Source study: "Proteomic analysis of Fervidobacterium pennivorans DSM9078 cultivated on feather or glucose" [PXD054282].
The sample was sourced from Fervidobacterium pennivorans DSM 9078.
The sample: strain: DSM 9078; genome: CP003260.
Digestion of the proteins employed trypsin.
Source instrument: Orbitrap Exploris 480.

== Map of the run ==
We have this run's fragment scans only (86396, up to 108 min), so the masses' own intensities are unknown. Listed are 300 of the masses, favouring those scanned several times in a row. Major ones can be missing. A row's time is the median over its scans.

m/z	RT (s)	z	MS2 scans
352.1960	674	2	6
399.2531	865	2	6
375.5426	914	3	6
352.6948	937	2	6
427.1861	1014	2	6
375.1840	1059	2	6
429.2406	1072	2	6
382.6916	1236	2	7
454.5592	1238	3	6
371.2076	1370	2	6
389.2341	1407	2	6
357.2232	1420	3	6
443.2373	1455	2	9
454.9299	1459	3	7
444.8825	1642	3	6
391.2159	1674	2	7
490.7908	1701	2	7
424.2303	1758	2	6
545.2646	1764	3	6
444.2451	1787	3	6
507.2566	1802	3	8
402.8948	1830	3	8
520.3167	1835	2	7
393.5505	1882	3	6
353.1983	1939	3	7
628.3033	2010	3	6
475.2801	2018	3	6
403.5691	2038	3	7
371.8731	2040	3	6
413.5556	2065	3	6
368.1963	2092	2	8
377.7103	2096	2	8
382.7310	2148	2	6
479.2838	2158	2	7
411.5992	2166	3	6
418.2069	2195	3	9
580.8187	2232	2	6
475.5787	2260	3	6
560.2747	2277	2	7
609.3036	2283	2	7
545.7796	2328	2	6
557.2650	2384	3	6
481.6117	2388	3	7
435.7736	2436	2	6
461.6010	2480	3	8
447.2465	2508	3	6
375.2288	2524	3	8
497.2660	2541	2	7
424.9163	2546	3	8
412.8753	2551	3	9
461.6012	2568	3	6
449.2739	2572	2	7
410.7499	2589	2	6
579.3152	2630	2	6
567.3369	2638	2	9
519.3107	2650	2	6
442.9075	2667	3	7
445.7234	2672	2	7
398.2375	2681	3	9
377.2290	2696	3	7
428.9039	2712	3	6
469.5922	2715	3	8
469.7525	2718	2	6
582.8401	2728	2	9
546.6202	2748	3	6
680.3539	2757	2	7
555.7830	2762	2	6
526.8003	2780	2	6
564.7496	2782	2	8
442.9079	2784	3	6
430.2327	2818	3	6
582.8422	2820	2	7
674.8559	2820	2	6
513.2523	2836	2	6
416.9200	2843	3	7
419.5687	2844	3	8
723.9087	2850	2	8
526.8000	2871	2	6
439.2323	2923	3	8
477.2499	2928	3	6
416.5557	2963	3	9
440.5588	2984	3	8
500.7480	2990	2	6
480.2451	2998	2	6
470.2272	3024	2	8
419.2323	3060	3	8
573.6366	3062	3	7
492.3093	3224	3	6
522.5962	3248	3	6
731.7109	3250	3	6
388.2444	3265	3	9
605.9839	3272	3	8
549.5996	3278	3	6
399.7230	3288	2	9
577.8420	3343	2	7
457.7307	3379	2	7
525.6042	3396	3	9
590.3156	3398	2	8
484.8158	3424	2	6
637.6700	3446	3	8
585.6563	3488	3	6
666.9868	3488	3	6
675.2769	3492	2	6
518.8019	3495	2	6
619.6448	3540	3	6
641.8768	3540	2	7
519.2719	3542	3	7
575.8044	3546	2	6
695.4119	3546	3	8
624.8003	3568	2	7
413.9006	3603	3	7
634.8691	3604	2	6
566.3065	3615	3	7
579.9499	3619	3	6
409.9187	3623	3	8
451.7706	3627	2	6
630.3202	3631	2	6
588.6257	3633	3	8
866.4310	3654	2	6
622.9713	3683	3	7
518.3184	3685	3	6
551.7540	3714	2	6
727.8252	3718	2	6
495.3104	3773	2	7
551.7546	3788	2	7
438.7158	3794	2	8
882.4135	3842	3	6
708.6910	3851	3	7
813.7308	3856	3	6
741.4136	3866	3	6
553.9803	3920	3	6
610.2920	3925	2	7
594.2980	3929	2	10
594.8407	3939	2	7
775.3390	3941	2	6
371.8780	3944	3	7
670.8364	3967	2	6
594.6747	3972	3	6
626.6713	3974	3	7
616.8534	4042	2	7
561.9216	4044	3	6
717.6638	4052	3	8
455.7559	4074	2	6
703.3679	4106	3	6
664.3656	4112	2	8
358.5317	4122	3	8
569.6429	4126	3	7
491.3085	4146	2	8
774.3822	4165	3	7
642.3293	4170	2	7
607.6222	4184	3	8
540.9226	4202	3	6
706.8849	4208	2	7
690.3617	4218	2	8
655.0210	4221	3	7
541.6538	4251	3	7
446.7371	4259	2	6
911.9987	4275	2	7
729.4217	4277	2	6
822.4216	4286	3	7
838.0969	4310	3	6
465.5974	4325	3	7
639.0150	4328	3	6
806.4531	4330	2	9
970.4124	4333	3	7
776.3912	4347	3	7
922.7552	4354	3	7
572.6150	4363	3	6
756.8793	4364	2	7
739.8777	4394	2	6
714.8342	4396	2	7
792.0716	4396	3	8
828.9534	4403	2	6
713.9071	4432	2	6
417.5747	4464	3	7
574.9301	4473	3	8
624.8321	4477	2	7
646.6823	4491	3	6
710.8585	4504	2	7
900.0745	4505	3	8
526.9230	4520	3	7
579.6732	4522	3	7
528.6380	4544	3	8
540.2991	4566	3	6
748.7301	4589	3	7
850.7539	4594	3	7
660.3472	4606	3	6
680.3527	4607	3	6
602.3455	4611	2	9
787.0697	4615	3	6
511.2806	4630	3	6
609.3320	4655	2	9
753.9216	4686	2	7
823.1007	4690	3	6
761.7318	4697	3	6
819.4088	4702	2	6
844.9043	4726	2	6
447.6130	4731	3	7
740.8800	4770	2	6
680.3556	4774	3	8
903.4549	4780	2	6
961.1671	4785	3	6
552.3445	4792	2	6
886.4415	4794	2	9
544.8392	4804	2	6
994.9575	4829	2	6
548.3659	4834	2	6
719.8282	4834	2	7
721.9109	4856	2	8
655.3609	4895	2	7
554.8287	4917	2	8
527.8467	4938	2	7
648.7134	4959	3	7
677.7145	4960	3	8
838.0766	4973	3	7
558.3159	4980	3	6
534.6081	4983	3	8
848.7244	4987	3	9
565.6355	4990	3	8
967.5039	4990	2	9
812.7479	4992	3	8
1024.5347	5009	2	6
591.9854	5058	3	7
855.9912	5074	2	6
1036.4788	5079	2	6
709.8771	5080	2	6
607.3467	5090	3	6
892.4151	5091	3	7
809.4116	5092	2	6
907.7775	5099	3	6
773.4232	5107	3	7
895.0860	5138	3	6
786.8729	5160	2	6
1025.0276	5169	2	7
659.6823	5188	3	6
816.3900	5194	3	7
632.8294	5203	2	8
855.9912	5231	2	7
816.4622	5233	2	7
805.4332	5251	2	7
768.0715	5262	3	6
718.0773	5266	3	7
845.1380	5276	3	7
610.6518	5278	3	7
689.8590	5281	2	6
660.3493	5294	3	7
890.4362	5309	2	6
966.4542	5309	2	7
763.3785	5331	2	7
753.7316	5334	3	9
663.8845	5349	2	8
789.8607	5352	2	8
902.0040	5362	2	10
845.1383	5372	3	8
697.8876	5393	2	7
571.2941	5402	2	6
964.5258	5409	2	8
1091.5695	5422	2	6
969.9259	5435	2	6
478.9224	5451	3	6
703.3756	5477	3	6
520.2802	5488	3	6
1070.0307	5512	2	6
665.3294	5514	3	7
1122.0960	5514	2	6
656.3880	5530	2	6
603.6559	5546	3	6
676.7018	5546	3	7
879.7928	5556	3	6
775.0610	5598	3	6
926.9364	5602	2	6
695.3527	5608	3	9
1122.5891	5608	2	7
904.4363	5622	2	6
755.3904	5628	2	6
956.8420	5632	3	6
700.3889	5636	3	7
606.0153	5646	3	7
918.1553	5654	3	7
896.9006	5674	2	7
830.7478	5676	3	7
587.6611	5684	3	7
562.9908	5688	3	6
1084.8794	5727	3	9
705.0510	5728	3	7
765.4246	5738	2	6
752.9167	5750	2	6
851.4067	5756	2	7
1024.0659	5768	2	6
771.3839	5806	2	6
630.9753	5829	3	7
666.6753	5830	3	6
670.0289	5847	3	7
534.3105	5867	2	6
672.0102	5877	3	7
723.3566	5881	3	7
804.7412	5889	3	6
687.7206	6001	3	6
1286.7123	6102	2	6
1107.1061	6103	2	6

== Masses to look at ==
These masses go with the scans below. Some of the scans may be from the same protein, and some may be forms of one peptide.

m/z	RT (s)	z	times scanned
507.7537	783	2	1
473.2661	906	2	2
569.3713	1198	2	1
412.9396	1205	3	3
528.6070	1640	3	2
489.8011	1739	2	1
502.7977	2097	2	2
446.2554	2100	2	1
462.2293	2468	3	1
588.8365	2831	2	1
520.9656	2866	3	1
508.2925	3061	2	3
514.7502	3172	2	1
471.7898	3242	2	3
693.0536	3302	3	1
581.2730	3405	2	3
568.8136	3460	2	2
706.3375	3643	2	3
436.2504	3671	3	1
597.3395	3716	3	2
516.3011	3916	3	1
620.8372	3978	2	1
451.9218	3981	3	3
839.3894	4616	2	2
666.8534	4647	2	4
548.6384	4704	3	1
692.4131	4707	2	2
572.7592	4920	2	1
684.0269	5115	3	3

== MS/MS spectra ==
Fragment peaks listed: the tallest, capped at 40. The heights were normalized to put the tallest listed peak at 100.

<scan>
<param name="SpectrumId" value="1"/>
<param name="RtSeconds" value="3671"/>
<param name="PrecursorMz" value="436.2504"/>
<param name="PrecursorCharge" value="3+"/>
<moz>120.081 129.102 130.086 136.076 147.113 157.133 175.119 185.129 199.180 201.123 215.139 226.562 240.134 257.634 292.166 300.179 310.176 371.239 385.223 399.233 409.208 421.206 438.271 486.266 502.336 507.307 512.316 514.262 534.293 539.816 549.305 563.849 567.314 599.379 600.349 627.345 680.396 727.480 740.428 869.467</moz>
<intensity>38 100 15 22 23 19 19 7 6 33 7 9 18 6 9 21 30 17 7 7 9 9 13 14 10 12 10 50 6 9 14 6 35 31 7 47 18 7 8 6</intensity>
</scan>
First choice: DIREILEKYK
Estimated confidence: very high
Ion assignments: 147.113 -> y1+; 310.176 -> y2+; 438.271 -> y3+; 567.314 -> y4+; 680.396 -> y5+; 539.816 -> y8++; 385.223 -> b3+; 514.262 -> b4+; 257.634 -> b4++; 627.345 -> b5+; 740.428 -> b6+; 869.467 -> b7+; 129.102 -> y1-H2O+; 130.086 -> y1-NH3+; 292.166 -> y2-H2O+; 549.305 -> y4-H2O+; 201.123 -> a2+; 486.266 -> a4+; 399.233 -> int(IRE); 421.206 -> int(EKY); 512.316 -> int(IREI); 534.293 -> int(LEKY); 136.076 -> imm Y

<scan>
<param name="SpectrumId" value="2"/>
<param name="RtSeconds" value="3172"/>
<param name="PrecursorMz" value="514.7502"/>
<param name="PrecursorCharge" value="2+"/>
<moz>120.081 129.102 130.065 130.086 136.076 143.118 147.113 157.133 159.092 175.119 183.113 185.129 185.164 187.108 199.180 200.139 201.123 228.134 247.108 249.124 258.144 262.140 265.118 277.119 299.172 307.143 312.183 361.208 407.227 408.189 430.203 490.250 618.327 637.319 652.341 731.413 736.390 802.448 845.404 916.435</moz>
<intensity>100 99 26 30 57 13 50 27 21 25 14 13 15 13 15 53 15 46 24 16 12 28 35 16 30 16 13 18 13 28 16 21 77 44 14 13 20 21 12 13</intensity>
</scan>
First choice: EYVFEVDK
Estimated confidence: very high
Ion assignments: 147.113 -> y1+; 262.140 -> y2+; 361.208 -> y3+; 490.250 -> y4+; 637.319 -> y5+; 736.390 -> y6+; 129.102 -> y1-H2O+; 130.086 -> y1-NH3+; 265.118 -> a2+; 120.081 -> imm F; 136.076 -> imm Y

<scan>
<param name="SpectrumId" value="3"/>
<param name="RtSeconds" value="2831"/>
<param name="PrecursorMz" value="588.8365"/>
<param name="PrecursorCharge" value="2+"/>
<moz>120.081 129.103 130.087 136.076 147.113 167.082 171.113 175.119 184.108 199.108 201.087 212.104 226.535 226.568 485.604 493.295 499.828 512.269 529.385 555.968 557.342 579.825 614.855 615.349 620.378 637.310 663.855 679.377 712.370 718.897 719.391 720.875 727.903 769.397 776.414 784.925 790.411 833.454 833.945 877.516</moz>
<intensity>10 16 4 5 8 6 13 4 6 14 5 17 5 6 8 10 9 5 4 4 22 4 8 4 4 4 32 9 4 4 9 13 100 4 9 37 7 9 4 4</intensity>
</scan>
First choice: EAVEKLFNVK
Estimated confidence: high
Ion assignments: 147.113 -> y1+; 620.378 -> y5+; 877.516 -> y7+; 201.087 -> b2+; 129.103 -> y1-H2O+; 130.087 -> y1-NH3+; 579.825 -> precursor-H2O++; 120.081 -> imm F

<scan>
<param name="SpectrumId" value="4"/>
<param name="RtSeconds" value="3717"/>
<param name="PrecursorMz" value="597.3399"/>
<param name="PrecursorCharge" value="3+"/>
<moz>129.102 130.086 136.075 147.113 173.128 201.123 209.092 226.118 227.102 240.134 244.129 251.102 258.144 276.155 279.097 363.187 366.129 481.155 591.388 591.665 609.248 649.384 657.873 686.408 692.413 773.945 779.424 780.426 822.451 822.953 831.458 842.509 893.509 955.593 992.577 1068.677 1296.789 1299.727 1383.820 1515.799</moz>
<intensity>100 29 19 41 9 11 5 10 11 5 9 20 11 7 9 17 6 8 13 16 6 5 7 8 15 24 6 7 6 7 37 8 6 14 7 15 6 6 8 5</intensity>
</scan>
First choice: KDYSDIIIRPIISEK
Estimated confidence: very high
Ion assignments: 147.113 -> y1+; 276.155 -> y2+; 363.187 -> y3+; 686.408 -> y6+; 842.509 -> y7+; 955.593 -> y8+; 1068.677 -> y9+; 591.388 -> y10++; 1296.789 -> y11+; 1383.820 -> y12+; 692.413 -> y12++; 773.945 -> y13++; 831.458 -> y14++; 244.129 -> b2+; 609.248 -> b5+; 657.873 -> b11++; 822.451 -> b14++; 129.102 -> y1-H2O+; 130.086 -> y1-NH3+; 258.144 -> y2-H2O+; 822.953 -> y14-NH3++; 226.118 -> b2-H2O+; 227.102 -> b2-NH3+; 591.665 -> precursor-NH3+++; 173.128 -> int(IS-CO); 201.123 -> int(IS); 251.102 -> int(YS); 279.097 -> int(DY); 366.129 -> int(DYS); 481.155 -> int(DYSD); 136.075 -> imm Y

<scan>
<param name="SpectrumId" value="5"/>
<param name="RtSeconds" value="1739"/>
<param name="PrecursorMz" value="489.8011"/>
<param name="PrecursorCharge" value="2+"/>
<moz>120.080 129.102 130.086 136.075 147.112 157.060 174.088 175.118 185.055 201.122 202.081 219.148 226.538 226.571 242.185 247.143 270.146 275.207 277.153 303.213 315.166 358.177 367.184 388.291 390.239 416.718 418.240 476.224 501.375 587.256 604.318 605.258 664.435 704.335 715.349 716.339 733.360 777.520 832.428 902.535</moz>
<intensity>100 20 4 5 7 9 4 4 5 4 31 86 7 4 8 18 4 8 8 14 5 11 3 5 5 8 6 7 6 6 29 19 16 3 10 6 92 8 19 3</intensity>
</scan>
First choice: SNIYILKK
Estimated confidence: very high
Ion assignments: 147.112 -> y1+; 275.207 -> y2+; 388.291 -> y3+; 501.375 -> y4+; 664.435 -> y5+; 777.520 -> y6+; 202.081 -> b2+; 315.166 -> b3+; 129.102 -> y1-H2O+; 130.086 -> y1-NH3+; 185.055 -> b2-NH3+; 174.088 -> a2+; 136.075 -> imm Y

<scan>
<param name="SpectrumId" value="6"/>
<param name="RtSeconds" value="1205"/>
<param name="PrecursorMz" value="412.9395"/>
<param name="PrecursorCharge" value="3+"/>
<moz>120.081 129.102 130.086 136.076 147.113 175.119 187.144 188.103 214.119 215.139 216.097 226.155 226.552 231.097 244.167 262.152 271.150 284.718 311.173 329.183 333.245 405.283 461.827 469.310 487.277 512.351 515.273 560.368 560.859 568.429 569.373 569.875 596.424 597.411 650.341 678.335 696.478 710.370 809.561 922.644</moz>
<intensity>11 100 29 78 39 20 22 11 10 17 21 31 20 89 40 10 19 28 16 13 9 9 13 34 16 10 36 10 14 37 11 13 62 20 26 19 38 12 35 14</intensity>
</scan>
First choice: VNTLIVKPKPK
Estimated confidence: very high
Ion assignments: 147.113 -> y1+; 244.167 -> y2+; 469.310 -> y4+; 597.411 -> y5+; 696.478 -> y6+; 809.561 -> y7+; 405.283 -> y7++; 922.644 -> y8+; 461.827 -> y8++; 512.351 -> y9++; 569.373 -> y10++; 214.119 -> b2+; 129.102 -> y1-H2O+; 130.086 -> y1-NH3+; 226.155 -> y2-H2O+; 560.368 -> y10-H2O++; 560.859 -> y10-NH3++; 311.173 -> int(NTL-H2O); 329.183 -> int(NTL); 569.875 -> y10++ isotope

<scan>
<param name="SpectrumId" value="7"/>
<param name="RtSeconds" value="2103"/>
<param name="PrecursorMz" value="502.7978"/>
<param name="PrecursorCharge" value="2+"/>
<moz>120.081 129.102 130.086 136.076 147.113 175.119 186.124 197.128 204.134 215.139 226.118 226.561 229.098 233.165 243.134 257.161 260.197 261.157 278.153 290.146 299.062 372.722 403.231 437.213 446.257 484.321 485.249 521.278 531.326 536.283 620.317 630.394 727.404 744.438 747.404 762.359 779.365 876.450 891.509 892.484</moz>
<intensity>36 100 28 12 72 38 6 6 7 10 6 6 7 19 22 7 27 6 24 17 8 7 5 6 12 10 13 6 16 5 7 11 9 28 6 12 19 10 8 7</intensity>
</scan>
First choice: LFNVKVER
Estimated confidence: very high
Ion assignments: 175.119 -> y1+; 403.231 -> y3+; 531.326 -> y4+; 630.394 -> y5+; 744.438 -> y6+; 372.722 -> y6++; 891.509 -> y7+; 446.257 -> y7++; 261.157 -> b2+; 257.161 -> y4-H2O++; 727.404 -> y6-NH3+; 233.165 -> a2+; 120.081 -> imm F

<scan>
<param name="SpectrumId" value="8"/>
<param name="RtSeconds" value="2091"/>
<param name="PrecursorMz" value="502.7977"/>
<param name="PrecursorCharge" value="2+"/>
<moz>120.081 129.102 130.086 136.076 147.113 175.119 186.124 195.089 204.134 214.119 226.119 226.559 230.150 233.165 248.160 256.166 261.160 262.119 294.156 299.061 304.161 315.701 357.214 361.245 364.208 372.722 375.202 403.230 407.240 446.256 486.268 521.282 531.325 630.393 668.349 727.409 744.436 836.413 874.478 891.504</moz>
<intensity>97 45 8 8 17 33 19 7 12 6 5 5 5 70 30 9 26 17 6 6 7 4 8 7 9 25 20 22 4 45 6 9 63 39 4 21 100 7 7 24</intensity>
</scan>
Same precursor as scan 7 and at about the same time. Shared peaks include that scan's y1+, y3+, y4+, y5+, y6+, y6++, y7+ and y7++.
First choice: LFNVKVER
Estimated confidence: very high
Ion assignments: 175.119 -> y1+; 304.161 -> y2+; 403.230 -> y3+; 531.325 -> y4+; 630.393 -> y5+; 315.701 -> y5++; 744.436 -> y6+; 372.722 -> y6++; 891.504 -> y7+; 446.256 -> y7++; 261.160 -> b2+; 375.202 -> b3+; 727.409 -> y6-NH3+; 364.208 -> y6-NH3++; 874.478 -> y7-NH3+; 233.165 -> a2+; 186.124 -> int(NV-CO); 214.119 -> int(NV); 262.119 -> int(FN); 357.214 -> int(KVE); 120.081 -> imm F

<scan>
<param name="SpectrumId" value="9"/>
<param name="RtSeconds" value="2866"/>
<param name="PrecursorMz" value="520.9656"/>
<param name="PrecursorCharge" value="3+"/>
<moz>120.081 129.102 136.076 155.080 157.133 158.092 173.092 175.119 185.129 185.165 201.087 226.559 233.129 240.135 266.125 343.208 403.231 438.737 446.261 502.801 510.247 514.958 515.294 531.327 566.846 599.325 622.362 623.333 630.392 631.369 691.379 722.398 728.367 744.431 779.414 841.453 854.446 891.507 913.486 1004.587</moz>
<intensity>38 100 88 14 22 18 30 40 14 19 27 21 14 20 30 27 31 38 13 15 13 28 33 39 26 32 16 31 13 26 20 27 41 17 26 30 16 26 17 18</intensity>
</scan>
Compared with scan 3, this peptide measures about 384.22 Da heavier. The peaks in common include that scan's b2+. Moved by the same mass: that scan's y1+ to 531.327 (y4+ here), y5+ to 1004.587 (y8+ here).
First choice: EAVEKLFNVKVER
Estimated confidence: high
Ion assignments: 175.119 -> y1+; 403.231 -> y3+; 531.327 -> y4+; 630.392 -> y5+; 744.431 -> y6+; 891.507 -> y7+; 446.261 -> y7++; 1004.587 -> y8+; 502.801 -> y8++; 566.846 -> y9++; 631.369 -> y10++; 201.087 -> b2+; 158.092 -> y1-NH3+; 622.362 -> y10-H2O++; 913.486 -> b8-H2O+; 173.092 -> a2+; 514.958 -> precursor-H2O+++; 515.294 -> precursor-NH3+++; 120.081 -> imm F
Probably co-isolated: HQPFLVIEQQPAR (3+), giving 266.125 -> b2+; 343.208 -> y3+; 510.247 -> b4+; 599.325 -> y5+; 623.333 -> b5+; 722.398 -> b6+; 728.367 -> y6+; 841.453 -> y7+

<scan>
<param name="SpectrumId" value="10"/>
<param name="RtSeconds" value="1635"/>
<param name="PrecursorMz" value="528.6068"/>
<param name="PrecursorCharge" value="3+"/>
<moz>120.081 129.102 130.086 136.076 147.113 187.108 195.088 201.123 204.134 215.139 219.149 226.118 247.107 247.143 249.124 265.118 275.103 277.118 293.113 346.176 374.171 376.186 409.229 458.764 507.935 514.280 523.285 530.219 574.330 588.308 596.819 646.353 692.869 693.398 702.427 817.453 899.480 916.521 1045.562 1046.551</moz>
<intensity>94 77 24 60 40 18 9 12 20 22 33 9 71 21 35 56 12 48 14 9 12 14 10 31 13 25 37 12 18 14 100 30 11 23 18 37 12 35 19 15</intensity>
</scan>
Against scan 2, the neutral mass is about 555.31 Da heavier. Recurring here: that scan's y1+. Shifted by that mass: that scan's y2+ to 817.453 (y7+ here), y3+ to 916.521 (y8+ here), y4+ to 1045.562 (y9+ here).
First choice: EYVFEVDKNANKK
Estimated confidence: very high
Ion assignments: 147.113 -> y1+; 574.330 -> y5+; 702.427 -> y6+; 817.453 -> y7+; 409.229 -> y7++; 916.521 -> y8+; 458.764 -> y8++; 1045.562 -> y9+; 523.285 -> y9++; 596.819 -> y10++; 646.353 -> y11++; 293.113 -> b2+; 129.102 -> y1-H2O+; 130.086 -> y1-NH3+; 514.280 -> y9-H2O++; 588.308 -> y10-NH3++; 275.103 -> b2-H2O+; 374.171 -> b3-H2O+; 265.118 -> a2+; 219.149 -> int(VF-CO); 247.143 -> int(VF); 249.124 -> int(FE-CO); 277.118 -> int(FE); 376.186 -> int(VFE); 120.081 -> imm F; 136.076 -> imm Y

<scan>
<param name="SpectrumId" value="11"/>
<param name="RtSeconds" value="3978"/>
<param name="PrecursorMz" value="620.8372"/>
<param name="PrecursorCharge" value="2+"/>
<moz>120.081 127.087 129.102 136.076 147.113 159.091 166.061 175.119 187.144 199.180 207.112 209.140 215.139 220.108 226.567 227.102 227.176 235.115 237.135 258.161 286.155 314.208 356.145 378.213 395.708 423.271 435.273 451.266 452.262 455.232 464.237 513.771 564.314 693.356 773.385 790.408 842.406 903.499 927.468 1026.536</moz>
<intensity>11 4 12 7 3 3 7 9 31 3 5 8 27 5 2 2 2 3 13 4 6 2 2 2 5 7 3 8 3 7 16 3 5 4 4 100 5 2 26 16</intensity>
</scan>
First choice: TIVHPEEFLR
Estimated confidence: very high
Ion assignments: 175.119 -> y1+; 435.273 -> y3+; 564.314 -> y4+; 693.356 -> y5+; 790.408 -> y6+; 395.708 -> y6++; 927.468 -> y7+; 464.237 -> y7++; 1026.536 -> y8+; 513.771 -> y8++; 215.139 -> b2+; 314.208 -> b3+; 451.266 -> b4+; 773.385 -> y6-NH3+; 455.232 -> y7-H2O++; 187.144 -> a2+; 423.271 -> a4+; 209.140 -> int(VH-CO); 227.102 -> int(PE); 237.135 -> int(VH); 356.145 -> int(PEE); 120.081 -> imm F

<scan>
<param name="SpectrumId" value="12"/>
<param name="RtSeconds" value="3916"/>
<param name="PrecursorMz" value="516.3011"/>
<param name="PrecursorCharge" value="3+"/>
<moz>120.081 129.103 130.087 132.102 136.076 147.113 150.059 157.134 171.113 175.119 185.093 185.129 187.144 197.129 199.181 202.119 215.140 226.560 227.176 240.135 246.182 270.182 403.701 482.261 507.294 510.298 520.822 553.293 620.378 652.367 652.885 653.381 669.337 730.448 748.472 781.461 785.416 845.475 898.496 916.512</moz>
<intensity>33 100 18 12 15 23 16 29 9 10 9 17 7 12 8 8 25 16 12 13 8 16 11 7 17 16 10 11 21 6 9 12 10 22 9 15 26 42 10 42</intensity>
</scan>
First choice: EIKEAVEKLFNVK
Estimated confidence: very high
Ion assignments: 147.113 -> y1+; 246.182 -> y2+; 507.294 -> y4+; 620.378 -> y5+; 748.472 -> y6+; 652.885 -> y11++; 129.103 -> y1-H2O+; 130.087 -> y1-NH3+; 482.261 -> b4-H2O+; 652.367 -> b6-H2O+; 215.140 -> a2+; 510.298 -> precursor-H2O+++; 120.081 -> imm F; 653.381 -> y11++ isotope

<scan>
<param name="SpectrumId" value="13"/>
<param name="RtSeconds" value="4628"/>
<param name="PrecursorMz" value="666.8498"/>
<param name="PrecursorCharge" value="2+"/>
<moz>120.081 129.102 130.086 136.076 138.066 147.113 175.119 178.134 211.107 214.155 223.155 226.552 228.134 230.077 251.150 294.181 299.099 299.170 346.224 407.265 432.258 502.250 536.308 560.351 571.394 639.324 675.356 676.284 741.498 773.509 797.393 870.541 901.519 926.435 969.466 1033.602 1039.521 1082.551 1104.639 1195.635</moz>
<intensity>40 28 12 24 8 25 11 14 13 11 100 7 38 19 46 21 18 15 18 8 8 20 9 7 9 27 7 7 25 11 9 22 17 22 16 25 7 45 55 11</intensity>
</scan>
First choice: HILGNFDEIFK
Estimated confidence: very high
Ion assignments: 147.113 -> y1+; 294.181 -> y2+; 407.265 -> y3+; 536.308 -> y4+; 969.466 -> y8+; 1082.551 -> y9+; 1195.635 -> y10+; 251.150 -> b2+; 797.393 -> b7+; 926.435 -> b8+; 1039.521 -> b9+; 129.102 -> y1-H2O+; 130.086 -> y1-NH3+; 346.224 -> b3-H2O+; 223.155 -> a2+; 120.081 -> imm F
Probably co-isolated: VQAYEGIVIAIR (2+), giving 175.119 -> y1+; 228.134 -> b2+; 299.170 -> b3+; 571.394 -> y5+; 741.498 -> y7+; 870.541 -> y8+; 1033.602 -> y9+; 1104.639 -> y10+

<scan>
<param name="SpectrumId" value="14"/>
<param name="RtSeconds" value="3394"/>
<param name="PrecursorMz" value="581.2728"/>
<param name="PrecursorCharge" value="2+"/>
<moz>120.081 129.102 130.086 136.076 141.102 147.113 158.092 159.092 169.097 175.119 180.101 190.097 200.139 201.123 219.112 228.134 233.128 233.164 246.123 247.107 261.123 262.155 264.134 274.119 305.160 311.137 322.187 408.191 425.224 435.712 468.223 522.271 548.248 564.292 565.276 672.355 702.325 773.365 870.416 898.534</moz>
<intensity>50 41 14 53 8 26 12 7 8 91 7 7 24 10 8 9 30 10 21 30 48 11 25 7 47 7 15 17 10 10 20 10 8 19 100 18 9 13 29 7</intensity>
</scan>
First choice: QYPAYNFMK
Estimated confidence: very high
Ion assignments: 147.113 -> y1+; 425.224 -> y3+; 702.325 -> y5+; 773.365 -> y6+; 870.416 -> y7+; 435.712 -> y7++; 129.102 -> y1-H2O+; 130.086 -> y1-NH3+; 261.123 -> y2-NH3+; 408.191 -> y3-NH3+; 274.119 -> b2-H2O+; 264.134 -> a2+; 120.081 -> imm F; 136.076 -> imm Y

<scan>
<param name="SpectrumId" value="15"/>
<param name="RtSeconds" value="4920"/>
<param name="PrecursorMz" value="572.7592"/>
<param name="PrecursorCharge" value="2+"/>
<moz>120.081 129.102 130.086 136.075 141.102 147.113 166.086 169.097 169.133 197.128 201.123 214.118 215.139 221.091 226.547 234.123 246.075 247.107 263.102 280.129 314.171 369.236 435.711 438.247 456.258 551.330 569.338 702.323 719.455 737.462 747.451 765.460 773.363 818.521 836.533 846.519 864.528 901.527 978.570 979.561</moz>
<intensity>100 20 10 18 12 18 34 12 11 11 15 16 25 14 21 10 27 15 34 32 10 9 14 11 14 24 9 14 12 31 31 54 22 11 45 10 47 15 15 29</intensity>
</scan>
Compared with scan 14, the neutral mass is about 17.03 Da lighter. The peaks in common include that scan's y1+, y5+, y6+ and y7++.
First choice: [Gln->pyro-Glu]-QYPAYNFMK
Estimated confidence: very high
Ion assignments: 147.113 -> y1+; 702.323 -> y5+; 773.363 -> y6+; 435.711 -> y7++; 129.102 -> y1-H2O+; 130.086 -> y1-NH3+; 247.107 -> a2+; 120.081 -> imm F; 136.075 -> imm Y

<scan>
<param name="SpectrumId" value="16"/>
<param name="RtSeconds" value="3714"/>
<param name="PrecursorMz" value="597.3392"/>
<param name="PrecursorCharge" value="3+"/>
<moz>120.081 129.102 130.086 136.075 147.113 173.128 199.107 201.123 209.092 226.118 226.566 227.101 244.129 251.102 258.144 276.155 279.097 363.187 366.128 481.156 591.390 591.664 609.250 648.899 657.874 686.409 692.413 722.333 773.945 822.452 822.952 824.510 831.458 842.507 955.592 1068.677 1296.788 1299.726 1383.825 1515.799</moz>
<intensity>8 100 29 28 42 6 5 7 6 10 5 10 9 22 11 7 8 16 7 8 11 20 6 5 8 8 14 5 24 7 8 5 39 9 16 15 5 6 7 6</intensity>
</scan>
The same precursor as scan 4 and at about the same time. The peaks in common include scan 4's y8+, y9+, y10++, y11+, y12+, y12++, y13++ and y14++.
First choice: KDYSDIIIRPIISEK
Estimated confidence: very high
Ion assignments: 147.113 -> y1+; 276.155 -> y2+; 363.187 -> y3+; 686.409 -> y6+; 842.507 -> y7+; 955.592 -> y8+; 1068.677 -> y9+; 591.390 -> y10++; 1296.788 -> y11+; 648.899 -> y11++; 1383.825 -> y12+; 692.413 -> y12++; 773.945 -> y13++; 831.458 -> y14++; 244.129 -> b2+; 609.250 -> b5+; 722.333 -> b6+; 657.874 -> b11++; 822.452 -> b14++; 129.102 -> y1-H2O+; 130.086 -> y1-NH3+; 258.144 -> y2-H2O+; 822.952 -> y14-NH3++; 226.118 -> b2-H2O+; 227.101 -> b2-NH3+; 591.664 -> precursor-NH3+++; 173.128 -> int(IS-CO); 201.123 -> int(IS); 251.102 -> int(YS); 279.097 -> int(DY); 366.128 -> int(DYS); 481.156 -> int(DYSD); 136.075 -> imm Y

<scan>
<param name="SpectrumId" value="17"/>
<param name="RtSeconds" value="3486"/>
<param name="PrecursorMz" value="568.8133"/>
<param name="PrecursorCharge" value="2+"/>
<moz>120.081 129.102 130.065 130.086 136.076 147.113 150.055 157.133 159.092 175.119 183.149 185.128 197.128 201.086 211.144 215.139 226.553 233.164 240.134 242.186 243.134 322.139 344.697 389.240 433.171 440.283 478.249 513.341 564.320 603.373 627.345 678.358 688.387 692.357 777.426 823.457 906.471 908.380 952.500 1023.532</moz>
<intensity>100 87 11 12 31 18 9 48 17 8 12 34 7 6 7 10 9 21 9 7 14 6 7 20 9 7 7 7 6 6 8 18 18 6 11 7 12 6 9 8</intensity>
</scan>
First choice: LAEGYTIKEL
Estimated confidence: very high
Ion assignments: 389.240 -> y3+; 603.373 -> y5+; 823.457 -> y7+; 952.500 -> y8+; 1023.532 -> y9+; 185.128 -> b2+; 243.134 -> y2-H2O+; 157.133 -> a2+; 322.139 -> int(GYT); 136.076 -> imm Y

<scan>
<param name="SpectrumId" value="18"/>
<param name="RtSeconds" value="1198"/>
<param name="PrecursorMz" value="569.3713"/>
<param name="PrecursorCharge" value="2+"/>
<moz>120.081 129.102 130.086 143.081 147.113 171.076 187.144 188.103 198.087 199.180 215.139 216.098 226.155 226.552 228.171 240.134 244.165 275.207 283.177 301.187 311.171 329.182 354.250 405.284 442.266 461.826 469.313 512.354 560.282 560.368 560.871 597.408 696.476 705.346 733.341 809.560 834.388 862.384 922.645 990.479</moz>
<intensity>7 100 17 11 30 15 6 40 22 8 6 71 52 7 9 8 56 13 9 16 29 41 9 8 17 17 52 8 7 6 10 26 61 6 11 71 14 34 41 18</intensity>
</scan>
Against scan 6, the neutral mass is about 99.07 Da lighter. The peaks in common include scan 6's y4+, y5+, y6+, y7+, y7++, y8+, y8++ and y9++.
First choice: NTLIVKPKPK
Estimated confidence: very high
Ion assignments: 147.113 -> y1+; 244.165 -> y2+; 469.313 -> y4+; 597.408 -> y5+; 696.476 -> y6+; 809.560 -> y7+; 405.284 -> y7++; 922.645 -> y8+; 461.826 -> y8++; 512.354 -> y9++; 216.098 -> b2+; 329.182 -> b3+; 442.266 -> b4+; 129.102 -> y1-H2O+; 130.086 -> y1-NH3+; 226.155 -> y2-H2O+; 354.250 -> y3-H2O+; 198.087 -> b2-H2O+; 311.171 -> b3-H2O+; 188.103 -> a2+; 301.187 -> a3+; 560.368 -> precursor-H2O++; 187.144 -> int(TL-CO); 215.139 -> int(TL); 228.171 -> int(VK)

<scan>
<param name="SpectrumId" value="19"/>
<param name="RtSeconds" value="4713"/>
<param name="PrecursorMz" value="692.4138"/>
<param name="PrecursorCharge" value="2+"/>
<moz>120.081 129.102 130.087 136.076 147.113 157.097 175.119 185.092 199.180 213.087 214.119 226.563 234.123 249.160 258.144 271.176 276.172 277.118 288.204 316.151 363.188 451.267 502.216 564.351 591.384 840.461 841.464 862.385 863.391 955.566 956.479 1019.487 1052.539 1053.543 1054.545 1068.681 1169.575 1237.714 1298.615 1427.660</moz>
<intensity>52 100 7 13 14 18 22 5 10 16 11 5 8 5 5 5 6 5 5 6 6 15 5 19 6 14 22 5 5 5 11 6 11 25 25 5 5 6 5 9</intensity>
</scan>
Against scan 16, this peptide measures about 406.18 Da lighter. The peaks in common include that scan's y1+, y3+, y9+ and y10++. Shifted by that mass: that scan's b6+ to 316.151 (b3+ here).
First choice: SDIIIRPIISEK
Estimated confidence: high
Ion assignments: 147.113 -> y1+; 363.188 -> y3+; 1068.681 -> y9+; 591.384 -> y10++; 316.151 -> b3+; 1237.714 -> b11+; 129.102 -> y1-H2O+; 130.087 -> y1-NH3+; 258.144 -> y2-H2O+

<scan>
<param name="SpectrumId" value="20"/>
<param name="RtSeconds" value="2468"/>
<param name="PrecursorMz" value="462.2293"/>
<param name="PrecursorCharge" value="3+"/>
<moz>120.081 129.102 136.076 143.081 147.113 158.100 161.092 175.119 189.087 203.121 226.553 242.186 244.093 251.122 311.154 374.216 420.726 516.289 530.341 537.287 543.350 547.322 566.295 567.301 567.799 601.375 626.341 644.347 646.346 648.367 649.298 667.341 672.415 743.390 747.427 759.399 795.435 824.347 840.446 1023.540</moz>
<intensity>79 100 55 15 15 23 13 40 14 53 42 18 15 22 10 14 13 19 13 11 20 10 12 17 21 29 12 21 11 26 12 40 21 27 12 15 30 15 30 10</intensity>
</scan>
First choice: AEREYVFEVDK
Estimated confidence: low
Ion assignments: 147.113 -> y1+; 649.298 -> b5+; 129.102 -> y1-H2O+; 120.081 -> imm F; 136.076 -> imm Y
Probably co-isolated: MVQDIKTYVER (3+), giving 175.119 -> y1+; 566.295 -> y4+; 667.341 -> y5+; 795.435 -> y6+; 1023.540 -> y8+

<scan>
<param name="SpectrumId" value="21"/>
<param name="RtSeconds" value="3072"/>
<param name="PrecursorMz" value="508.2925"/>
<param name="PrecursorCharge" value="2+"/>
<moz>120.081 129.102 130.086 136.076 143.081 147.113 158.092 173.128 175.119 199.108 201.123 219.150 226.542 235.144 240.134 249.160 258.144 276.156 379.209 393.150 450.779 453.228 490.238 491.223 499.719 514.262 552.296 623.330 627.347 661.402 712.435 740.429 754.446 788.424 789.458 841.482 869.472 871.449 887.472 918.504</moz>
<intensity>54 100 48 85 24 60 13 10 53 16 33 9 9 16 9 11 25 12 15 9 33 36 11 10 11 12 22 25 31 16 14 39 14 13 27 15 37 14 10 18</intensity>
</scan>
Relative to scan 1, the neutral mass is about 291.16 Da lighter. The peaks in common include scan 1's b4+, b5+, b6+, b7+ and y1+. Moved by the same mass: scan 1's y4+ to 276.156 (y2+ here).
First choice: DIREILEK
Estimated confidence: very high
Ion assignments: 147.113 -> y1+; 276.156 -> y2+; 450.779 -> y7++; 514.262 -> b4+; 627.347 -> b5+; 740.429 -> b6+; 869.472 -> b7+; 129.102 -> y1-H2O+; 130.086 -> y1-NH3+; 258.144 -> y2-H2O+; 201.123 -> a2+; 712.435 -> a6+; 841.482 -> a7+

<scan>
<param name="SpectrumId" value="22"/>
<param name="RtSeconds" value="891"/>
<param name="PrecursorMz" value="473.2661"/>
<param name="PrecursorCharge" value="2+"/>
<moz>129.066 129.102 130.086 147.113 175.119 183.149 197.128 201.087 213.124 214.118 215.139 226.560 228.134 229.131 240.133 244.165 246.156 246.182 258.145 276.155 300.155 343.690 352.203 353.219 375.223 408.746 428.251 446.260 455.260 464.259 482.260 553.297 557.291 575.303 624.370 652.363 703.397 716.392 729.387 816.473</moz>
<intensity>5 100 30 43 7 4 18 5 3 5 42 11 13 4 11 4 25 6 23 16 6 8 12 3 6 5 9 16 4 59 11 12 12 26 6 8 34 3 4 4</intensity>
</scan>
First choice: EIKEAVEK
Estimated confidence: very high
Ion assignments: 147.113 -> y1+; 276.155 -> y2+; 375.223 -> y3+; 446.260 -> y4+; 575.303 -> y5+; 703.397 -> y6+; 352.203 -> y6++; 408.746 -> y7++; 129.102 -> y1-H2O+; 130.086 -> y1-NH3+; 258.145 -> y2-H2O+; 428.251 -> y4-H2O+; 557.291 -> y5-H2O+; 343.690 -> y6-NH3++; 353.219 -> b3-H2O+; 482.260 -> b4-H2O+; 553.297 -> b5-H2O+; 652.363 -> b6-H2O+; 215.139 -> a2+; 464.259 -> precursor-H2O++; 201.087 -> int(EA); 300.155 -> int(EAV)

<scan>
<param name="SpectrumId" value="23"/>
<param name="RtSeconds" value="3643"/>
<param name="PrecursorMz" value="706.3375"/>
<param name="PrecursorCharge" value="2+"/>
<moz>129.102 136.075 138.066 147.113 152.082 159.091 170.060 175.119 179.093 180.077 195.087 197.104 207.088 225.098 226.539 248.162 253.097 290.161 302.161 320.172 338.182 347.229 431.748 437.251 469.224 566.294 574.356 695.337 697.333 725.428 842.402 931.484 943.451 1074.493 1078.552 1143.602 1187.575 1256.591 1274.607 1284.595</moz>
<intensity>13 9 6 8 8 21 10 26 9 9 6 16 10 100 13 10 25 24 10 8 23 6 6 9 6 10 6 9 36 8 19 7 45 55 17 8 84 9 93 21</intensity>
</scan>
First choice: HSLMTFEEYVR
Estimated confidence: very high
Ion assignments: 175.119 -> y1+; 437.251 -> y3+; 566.294 -> y4+; 695.337 -> y5+; 842.402 -> y6+; 943.451 -> y7+; 1074.493 -> y8+; 1187.575 -> y9+; 1274.607 -> y10+; 225.098 -> b2+; 338.182 -> b3+; 469.224 -> b4+; 1256.591 -> y10-H2O+; 207.088 -> b2-H2O+; 320.172 -> b3-H2O+; 197.104 -> a2+; 697.333 -> precursor-H2O++; 136.075 -> imm Y
Probably co-isolated: WM[Oxidation]FNDQGGIVTK (2+), giving 147.113 -> y1+; 248.162 -> y2+; 347.229 -> y3+; 574.356 -> y6+; 931.484 -> y9+; 1078.552 -> y10+

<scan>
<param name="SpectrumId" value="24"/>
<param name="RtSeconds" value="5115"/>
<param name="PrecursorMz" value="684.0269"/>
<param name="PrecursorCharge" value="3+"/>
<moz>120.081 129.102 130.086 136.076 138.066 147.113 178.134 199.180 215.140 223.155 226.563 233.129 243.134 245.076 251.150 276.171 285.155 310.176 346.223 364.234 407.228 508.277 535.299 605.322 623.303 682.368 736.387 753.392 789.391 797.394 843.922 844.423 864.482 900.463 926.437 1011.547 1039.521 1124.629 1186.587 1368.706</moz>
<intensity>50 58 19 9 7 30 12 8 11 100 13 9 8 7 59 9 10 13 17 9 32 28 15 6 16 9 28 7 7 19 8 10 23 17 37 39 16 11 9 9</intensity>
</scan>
Against scan 13, the neutral mass is about 717.37 Da heavier. Shared peaks include that scan's b2+, b7+, b8+, b9+ and y1+. Shifted by that mass: scan 13's y2+ to 1011.547 (y8+ here), y3+ to 1124.629 (y9+ here).
First choice: HILGNFDEIFKIDTPYK
Estimated confidence: very high
Ion assignments: 147.113 -> y1+; 310.176 -> y2+; 407.228 -> y3+; 508.277 -> y4+; 623.303 -> y5+; 736.387 -> y6+; 864.482 -> y7+; 1011.547 -> y8+; 1124.629 -> y9+; 1368.706 -> y11+; 843.922 -> y14++; 900.463 -> y15++; 251.150 -> b2+; 364.234 -> b3+; 535.299 -> b5+; 682.368 -> b6+; 797.394 -> b7+; 926.437 -> b8+; 1039.521 -> b9+; 1186.587 -> b10+; 129.102 -> y1-H2O+; 130.086 -> y1-NH3+; 346.223 -> b3-H2O+; 223.155 -> a2+; 215.140 -> int(EI-CO); 243.134 -> int(EI); 245.076 -> int(DE); 276.171 -> int(FK); 285.155 -> int(LGN); 120.081 -> imm F; 136.076 -> imm Y; 844.423 -> y14++ isotope

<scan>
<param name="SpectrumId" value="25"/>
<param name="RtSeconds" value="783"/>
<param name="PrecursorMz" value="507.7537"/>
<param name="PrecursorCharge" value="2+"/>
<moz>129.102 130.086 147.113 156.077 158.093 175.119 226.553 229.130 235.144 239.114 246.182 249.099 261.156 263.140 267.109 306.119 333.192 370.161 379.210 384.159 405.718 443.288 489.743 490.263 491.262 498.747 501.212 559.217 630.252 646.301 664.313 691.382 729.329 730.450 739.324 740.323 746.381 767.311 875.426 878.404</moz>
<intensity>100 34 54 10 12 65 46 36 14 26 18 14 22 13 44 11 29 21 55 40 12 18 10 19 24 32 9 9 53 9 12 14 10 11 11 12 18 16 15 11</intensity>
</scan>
First choice: EGHTKEWK
Estimated confidence: moderate
Ion assignments: 147.113 -> y1+; 333.192 -> y2+; 691.382 -> y5+; 129.102 -> y1-H2O+; 130.086 -> y1-NH3+; 405.718 -> y6-H2O++; 306.119 -> b3-H2O+; 664.313 -> b6-H2O+; 498.747 -> precursor-H2O++
Probably co-isolated: HEYEAHVK (2+), giving 246.182 -> y2+; 267.109 -> b2+; 559.217 -> b4+; 630.252 -> b5+; 746.381 -> y6+; 767.311 -> b6+; 875.426 -> y7+

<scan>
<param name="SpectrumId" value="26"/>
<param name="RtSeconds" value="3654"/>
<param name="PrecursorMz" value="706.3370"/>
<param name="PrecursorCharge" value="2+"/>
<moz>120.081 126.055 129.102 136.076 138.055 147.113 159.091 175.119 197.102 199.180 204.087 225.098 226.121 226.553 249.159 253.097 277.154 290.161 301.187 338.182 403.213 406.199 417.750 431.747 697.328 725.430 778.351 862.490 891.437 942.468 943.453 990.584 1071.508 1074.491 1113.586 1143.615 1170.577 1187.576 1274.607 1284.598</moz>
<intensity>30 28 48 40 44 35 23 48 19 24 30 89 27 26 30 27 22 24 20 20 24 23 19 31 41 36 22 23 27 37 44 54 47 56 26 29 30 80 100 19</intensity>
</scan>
The same precursor as scan 23 and at about the same time. Shared peaks include that scan's b2+, b3+, y1+, y7+, y8+, y9+ and y10+.
First choice: HSLMTFEEYVR
Estimated confidence: very high
Ion assignments: 175.119 -> y1+; 943.453 -> y7+; 1074.491 -> y8+; 1187.576 -> y9+; 1274.607 -> y10+; 225.098 -> b2+; 338.182 -> b3+; 197.102 -> a2+; 697.328 -> precursor-H2O++; 120.081 -> imm F; 136.076 -> imm Y

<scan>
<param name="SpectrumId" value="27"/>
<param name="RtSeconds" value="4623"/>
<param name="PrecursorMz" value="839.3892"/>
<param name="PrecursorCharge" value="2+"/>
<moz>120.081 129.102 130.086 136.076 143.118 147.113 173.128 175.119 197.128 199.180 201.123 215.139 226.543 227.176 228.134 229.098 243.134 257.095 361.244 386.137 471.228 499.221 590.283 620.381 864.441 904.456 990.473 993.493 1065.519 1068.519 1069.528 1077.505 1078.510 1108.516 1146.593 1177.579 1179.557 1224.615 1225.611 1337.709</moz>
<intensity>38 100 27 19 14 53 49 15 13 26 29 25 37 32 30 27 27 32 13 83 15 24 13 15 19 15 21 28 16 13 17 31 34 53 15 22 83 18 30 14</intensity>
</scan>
First choice: C[Pyro-carbamidomethyl]LEIADEEDMKTIK
Estimated confidence: moderate
Ion assignments: 147.113 -> y1+; 361.244 -> y3+; 620.381 -> y5+; 864.441 -> y7+; 993.493 -> y8+; 1108.516 -> y9+; 1179.557 -> y10+; 590.283 -> y10++; 257.095 -> b2+; 386.137 -> b3+; 499.221 -> b4+; 129.102 -> y1-H2O+; 130.086 -> y1-NH3+; 229.098 -> a2+; 471.228 -> a4+

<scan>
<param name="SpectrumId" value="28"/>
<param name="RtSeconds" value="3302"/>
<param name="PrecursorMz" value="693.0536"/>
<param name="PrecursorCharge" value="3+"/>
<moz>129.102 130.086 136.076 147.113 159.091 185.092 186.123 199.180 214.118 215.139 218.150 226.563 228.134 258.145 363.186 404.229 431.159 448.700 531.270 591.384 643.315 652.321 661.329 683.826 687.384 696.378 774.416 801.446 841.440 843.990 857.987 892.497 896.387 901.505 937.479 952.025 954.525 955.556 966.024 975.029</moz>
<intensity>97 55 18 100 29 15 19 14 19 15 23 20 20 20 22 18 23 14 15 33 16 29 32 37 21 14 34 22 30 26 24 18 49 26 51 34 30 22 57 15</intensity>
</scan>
Relative to scan 4, the neutral mass is about 287.14 Da heavier. The peaks in common include that scan's y1+, y3+ and y10++. Moved by the same mass, divided by the ion's charge: scan 4's b2+ to 531.270 (b4+ here), b5+ to 896.387 (b7+ here), b11++ to 801.446 (b13++ here), b14++ to 966.024 (b16++ here).
First choice: MRKDYSDIIIRPIISEK
Estimated confidence: high
Ion assignments: 147.113 -> y1+; 363.186 -> y3+; 591.384 -> y10++; 531.270 -> b4+; 896.387 -> b7+; 448.700 -> b7++; 696.378 -> b11++; 801.446 -> b13++; 857.987 -> b14++; 901.505 -> b15++; 966.024 -> b16++; 129.102 -> y1-H2O+; 130.086 -> y1-NH3+; 258.145 -> y2-H2O+; 892.497 -> b15-H2O++; 687.384 -> precursor-NH3+++; 136.076 -> imm Y

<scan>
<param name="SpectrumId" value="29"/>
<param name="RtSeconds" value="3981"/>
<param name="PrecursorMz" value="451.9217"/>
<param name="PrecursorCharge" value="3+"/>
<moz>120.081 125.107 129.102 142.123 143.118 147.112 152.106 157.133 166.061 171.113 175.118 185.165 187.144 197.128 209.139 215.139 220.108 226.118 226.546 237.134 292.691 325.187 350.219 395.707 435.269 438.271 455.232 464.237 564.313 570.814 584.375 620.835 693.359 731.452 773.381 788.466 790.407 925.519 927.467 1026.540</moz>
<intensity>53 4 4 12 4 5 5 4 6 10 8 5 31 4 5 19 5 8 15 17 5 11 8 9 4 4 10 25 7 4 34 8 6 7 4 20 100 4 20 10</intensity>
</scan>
Compared with scan 11, this peptide measures about 113.08 Da heavier. The peaks in common include that scan's y3+, y4+, y5+, y6+, y6++, y7+, y7++ and y8+.
First choice: LTIVHPEEFLR
Estimated confidence: very high
Ion assignments: 175.118 -> y1+; 435.269 -> y3+; 564.313 -> y4+; 693.359 -> y5+; 790.407 -> y6+; 395.707 -> y6++; 927.467 -> y7+; 464.237 -> y7++; 1026.540 -> y8+; 620.835 -> y10++; 215.139 -> b2+; 773.381 -> y6-NH3+; 455.232 -> y7-H2O++; 197.128 -> b2-H2O+; 187.144 -> a2+; 209.139 -> int(VH-CO); 237.134 -> int(VH); 350.219 -> int(IVH); 120.081 -> imm F

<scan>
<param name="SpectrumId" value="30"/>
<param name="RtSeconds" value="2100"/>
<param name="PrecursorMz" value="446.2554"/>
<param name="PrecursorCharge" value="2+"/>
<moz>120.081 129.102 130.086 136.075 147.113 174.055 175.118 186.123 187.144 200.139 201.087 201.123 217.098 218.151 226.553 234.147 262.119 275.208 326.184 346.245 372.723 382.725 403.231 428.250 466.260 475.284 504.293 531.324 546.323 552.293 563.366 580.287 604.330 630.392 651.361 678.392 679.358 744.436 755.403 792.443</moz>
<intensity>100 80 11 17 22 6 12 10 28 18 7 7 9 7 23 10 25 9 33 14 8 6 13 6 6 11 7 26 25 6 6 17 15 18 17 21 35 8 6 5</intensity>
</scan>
Against scan 8, the neutral mass is about 113.08 Da lighter. Shared peaks include scan 8's y1+, y3+, y4+, y5+, y6+ and y6++. Shifted by that mass: that scan's b3+ to 262.119 (b2+ here).
First choice: FNVKVER
Estimated confidence: very high
Ion assignments: 175.118 -> y1+; 403.231 -> y3+; 531.324 -> y4+; 630.392 -> y5+; 744.436 -> y6+; 372.723 -> y6++; 262.119 -> b2+; 120.081 -> imm F

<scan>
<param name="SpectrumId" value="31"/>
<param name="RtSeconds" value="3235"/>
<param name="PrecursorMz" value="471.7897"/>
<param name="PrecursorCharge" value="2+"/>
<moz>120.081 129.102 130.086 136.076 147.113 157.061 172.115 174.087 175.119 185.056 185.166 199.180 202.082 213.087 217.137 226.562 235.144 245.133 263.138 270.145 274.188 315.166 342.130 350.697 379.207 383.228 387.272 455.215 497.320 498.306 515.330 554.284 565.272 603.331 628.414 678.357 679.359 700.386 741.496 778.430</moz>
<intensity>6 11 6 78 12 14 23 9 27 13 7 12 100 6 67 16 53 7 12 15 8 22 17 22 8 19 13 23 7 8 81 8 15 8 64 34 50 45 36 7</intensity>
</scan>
First choice: SNLIQIVR
Estimated confidence: very high
Ion assignments: 175.119 -> y1+; 274.188 -> y2+; 387.272 -> y3+; 515.330 -> y4+; 628.414 -> y5+; 741.496 -> y6+; 202.082 -> b2+; 315.166 -> b3+; 497.320 -> y4-H2O+; 498.306 -> y4-NH3+; 185.056 -> b2-NH3+; 174.087 -> a2+

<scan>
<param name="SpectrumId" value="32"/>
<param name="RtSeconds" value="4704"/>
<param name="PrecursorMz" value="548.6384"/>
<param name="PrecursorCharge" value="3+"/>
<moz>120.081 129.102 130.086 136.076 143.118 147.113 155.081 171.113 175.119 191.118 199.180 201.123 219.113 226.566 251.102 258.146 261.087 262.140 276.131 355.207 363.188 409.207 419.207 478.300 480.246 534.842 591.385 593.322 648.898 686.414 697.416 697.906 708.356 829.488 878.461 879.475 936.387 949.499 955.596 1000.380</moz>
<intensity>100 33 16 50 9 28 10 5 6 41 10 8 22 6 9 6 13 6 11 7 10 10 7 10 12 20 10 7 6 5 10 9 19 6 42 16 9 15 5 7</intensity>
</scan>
Against scan 16, this peptide measures about 146.10 Da lighter. Recurring here: that scan's y1+, y3+, y6+, y8+, y10++ and y11++.
First choice: D[Dehydrated]YSDIIIRPIISEK
Estimated confidence: high
Ion assignments: 147.113 -> y1+; 363.188 -> y3+; 686.414 -> y6+; 955.596 -> y8+; 478.300 -> y8++; 534.842 -> y9++; 591.385 -> y10++; 648.898 -> y11++; 261.087 -> b2+; 129.102 -> y1-H2O+; 130.086 -> y1-NH3+; 258.146 -> y2-H2O+; 136.076 -> imm Y

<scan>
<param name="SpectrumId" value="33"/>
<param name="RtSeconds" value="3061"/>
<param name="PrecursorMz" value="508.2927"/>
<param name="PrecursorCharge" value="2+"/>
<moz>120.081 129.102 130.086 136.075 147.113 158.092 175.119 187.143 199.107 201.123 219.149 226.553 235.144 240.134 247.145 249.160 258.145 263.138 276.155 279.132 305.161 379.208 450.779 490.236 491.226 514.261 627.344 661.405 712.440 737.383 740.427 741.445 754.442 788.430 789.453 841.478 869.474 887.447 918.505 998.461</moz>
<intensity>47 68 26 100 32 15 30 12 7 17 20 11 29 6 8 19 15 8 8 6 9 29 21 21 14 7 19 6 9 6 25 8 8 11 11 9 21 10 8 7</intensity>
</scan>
The same precursor as scan 21 and at about the same time. Recurring here: that scan's b4+, b5+, b6+, b7+, y1+, y2+ and y7++.
First choice: DIREILEK
Estimated confidence: very high
Ion assignments: 147.113 -> y1+; 276.155 -> y2+; 450.779 -> y7++; 514.261 -> b4+; 627.344 -> b5+; 740.427 -> b6+; 869.474 -> b7+; 129.102 -> y1-H2O+; 130.086 -> y1-NH3+; 258.145 -> y2-H2O+; 201.123 -> a2+; 712.440 -> a6+; 841.478 -> a7+

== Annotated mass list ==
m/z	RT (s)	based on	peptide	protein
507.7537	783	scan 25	EGHTKEWK (uncertain)	rplW, if the peptide is right
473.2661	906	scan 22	EIKEAVEK	rplW
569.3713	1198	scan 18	NTLIVKPKPK	rplW
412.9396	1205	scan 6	VNTLIVKPKPK	rplW
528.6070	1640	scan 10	EYVFEVDKNANKK	rplW
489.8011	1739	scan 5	SNIYILKK	HD superfamily phosphohydrolase (H9UDD9)
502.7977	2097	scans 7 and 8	LFNVKVER	rplW
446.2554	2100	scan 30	FNVKVER	rplW
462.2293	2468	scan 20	AEREYVFEVDK (only a guess)	rplW, if the peptide is right
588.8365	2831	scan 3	EAVEKLFNVK	rplW
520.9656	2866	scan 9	EAVEKLFNVKVER	rplW
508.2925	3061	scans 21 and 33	DIREILEK	HD superfamily phosphohydrolase (H9UDD9)
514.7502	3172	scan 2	EYVFEVDK	rplW
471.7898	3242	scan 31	SNLIQIVR	HD superfamily phosphohydrolase (H9UDD9)
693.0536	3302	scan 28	MRKDYSDIIIRPIISEK	rplW
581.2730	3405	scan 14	QYPAYNFMK	HD superfamily phosphohydrolase (H9UDD9)
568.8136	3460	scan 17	LAEGYTIKEL	rplW
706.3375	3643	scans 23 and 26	HSLMTFEEYVR	HD superfamily phosphohydrolase (H9UDD9)
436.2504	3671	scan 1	DIREILEKYK	HD superfamily phosphohydrolase (H9UDD9)
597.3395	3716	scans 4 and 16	KDYSDIIIRPIISEK	rplW
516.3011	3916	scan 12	EIKEAVEKLFNVK	rplW
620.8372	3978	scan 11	TIVHPEEFLR	HD superfamily phosphohydrolase (H9UDD9)
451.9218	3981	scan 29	LTIVHPEEFLR	HD superfamily phosphohydrolase (H9UDD9)
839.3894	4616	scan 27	C[Pyro-carbamidomethyl]LEIADEEDMKTIK (uncertain)	HD superfamily phosphohydrolase (H9UDD9), if the peptide is right
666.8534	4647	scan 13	HILGNFDEIFK	HD superfamily phosphohydrolase (H9UDD9)
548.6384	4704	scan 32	D[Dehydrated]YSDIIIRPIISEK	rplW
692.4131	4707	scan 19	SDIIIRPIISEK	rplW
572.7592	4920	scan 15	[Gln->pyro-Glu]-QYPAYNFMK	HD superfamily phosphohydrolase (H9UDD9)
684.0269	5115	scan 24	HILGNFDEIFKIDTPYK	HD superfamily phosphohydrolase (H9UDD9)

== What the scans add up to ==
- Scans 1, 5, 11, 13, 14, 15, 21, 23, 24, 26, 29, 31 and 33: 10 peptides of HD superfamily phosphohydrolase (Ferpe_1463, H9UDD9). These scans cover residues 407-470 and 476-485 of its 498 residues. Scan 27 may belong here too.
- Scans 2, 3, 4, 6, 7, 8, 9, 10, 12, 16, 17, 18, 19, 22, 28, 30 and 32: 15 peptides of Large ribosomal subunit protein uL23 (rplW, H9UD95). These scans cover residues 1-17, 26-65 and 89-98 of its 100 residues. Scans 20 and 25 may belong here too.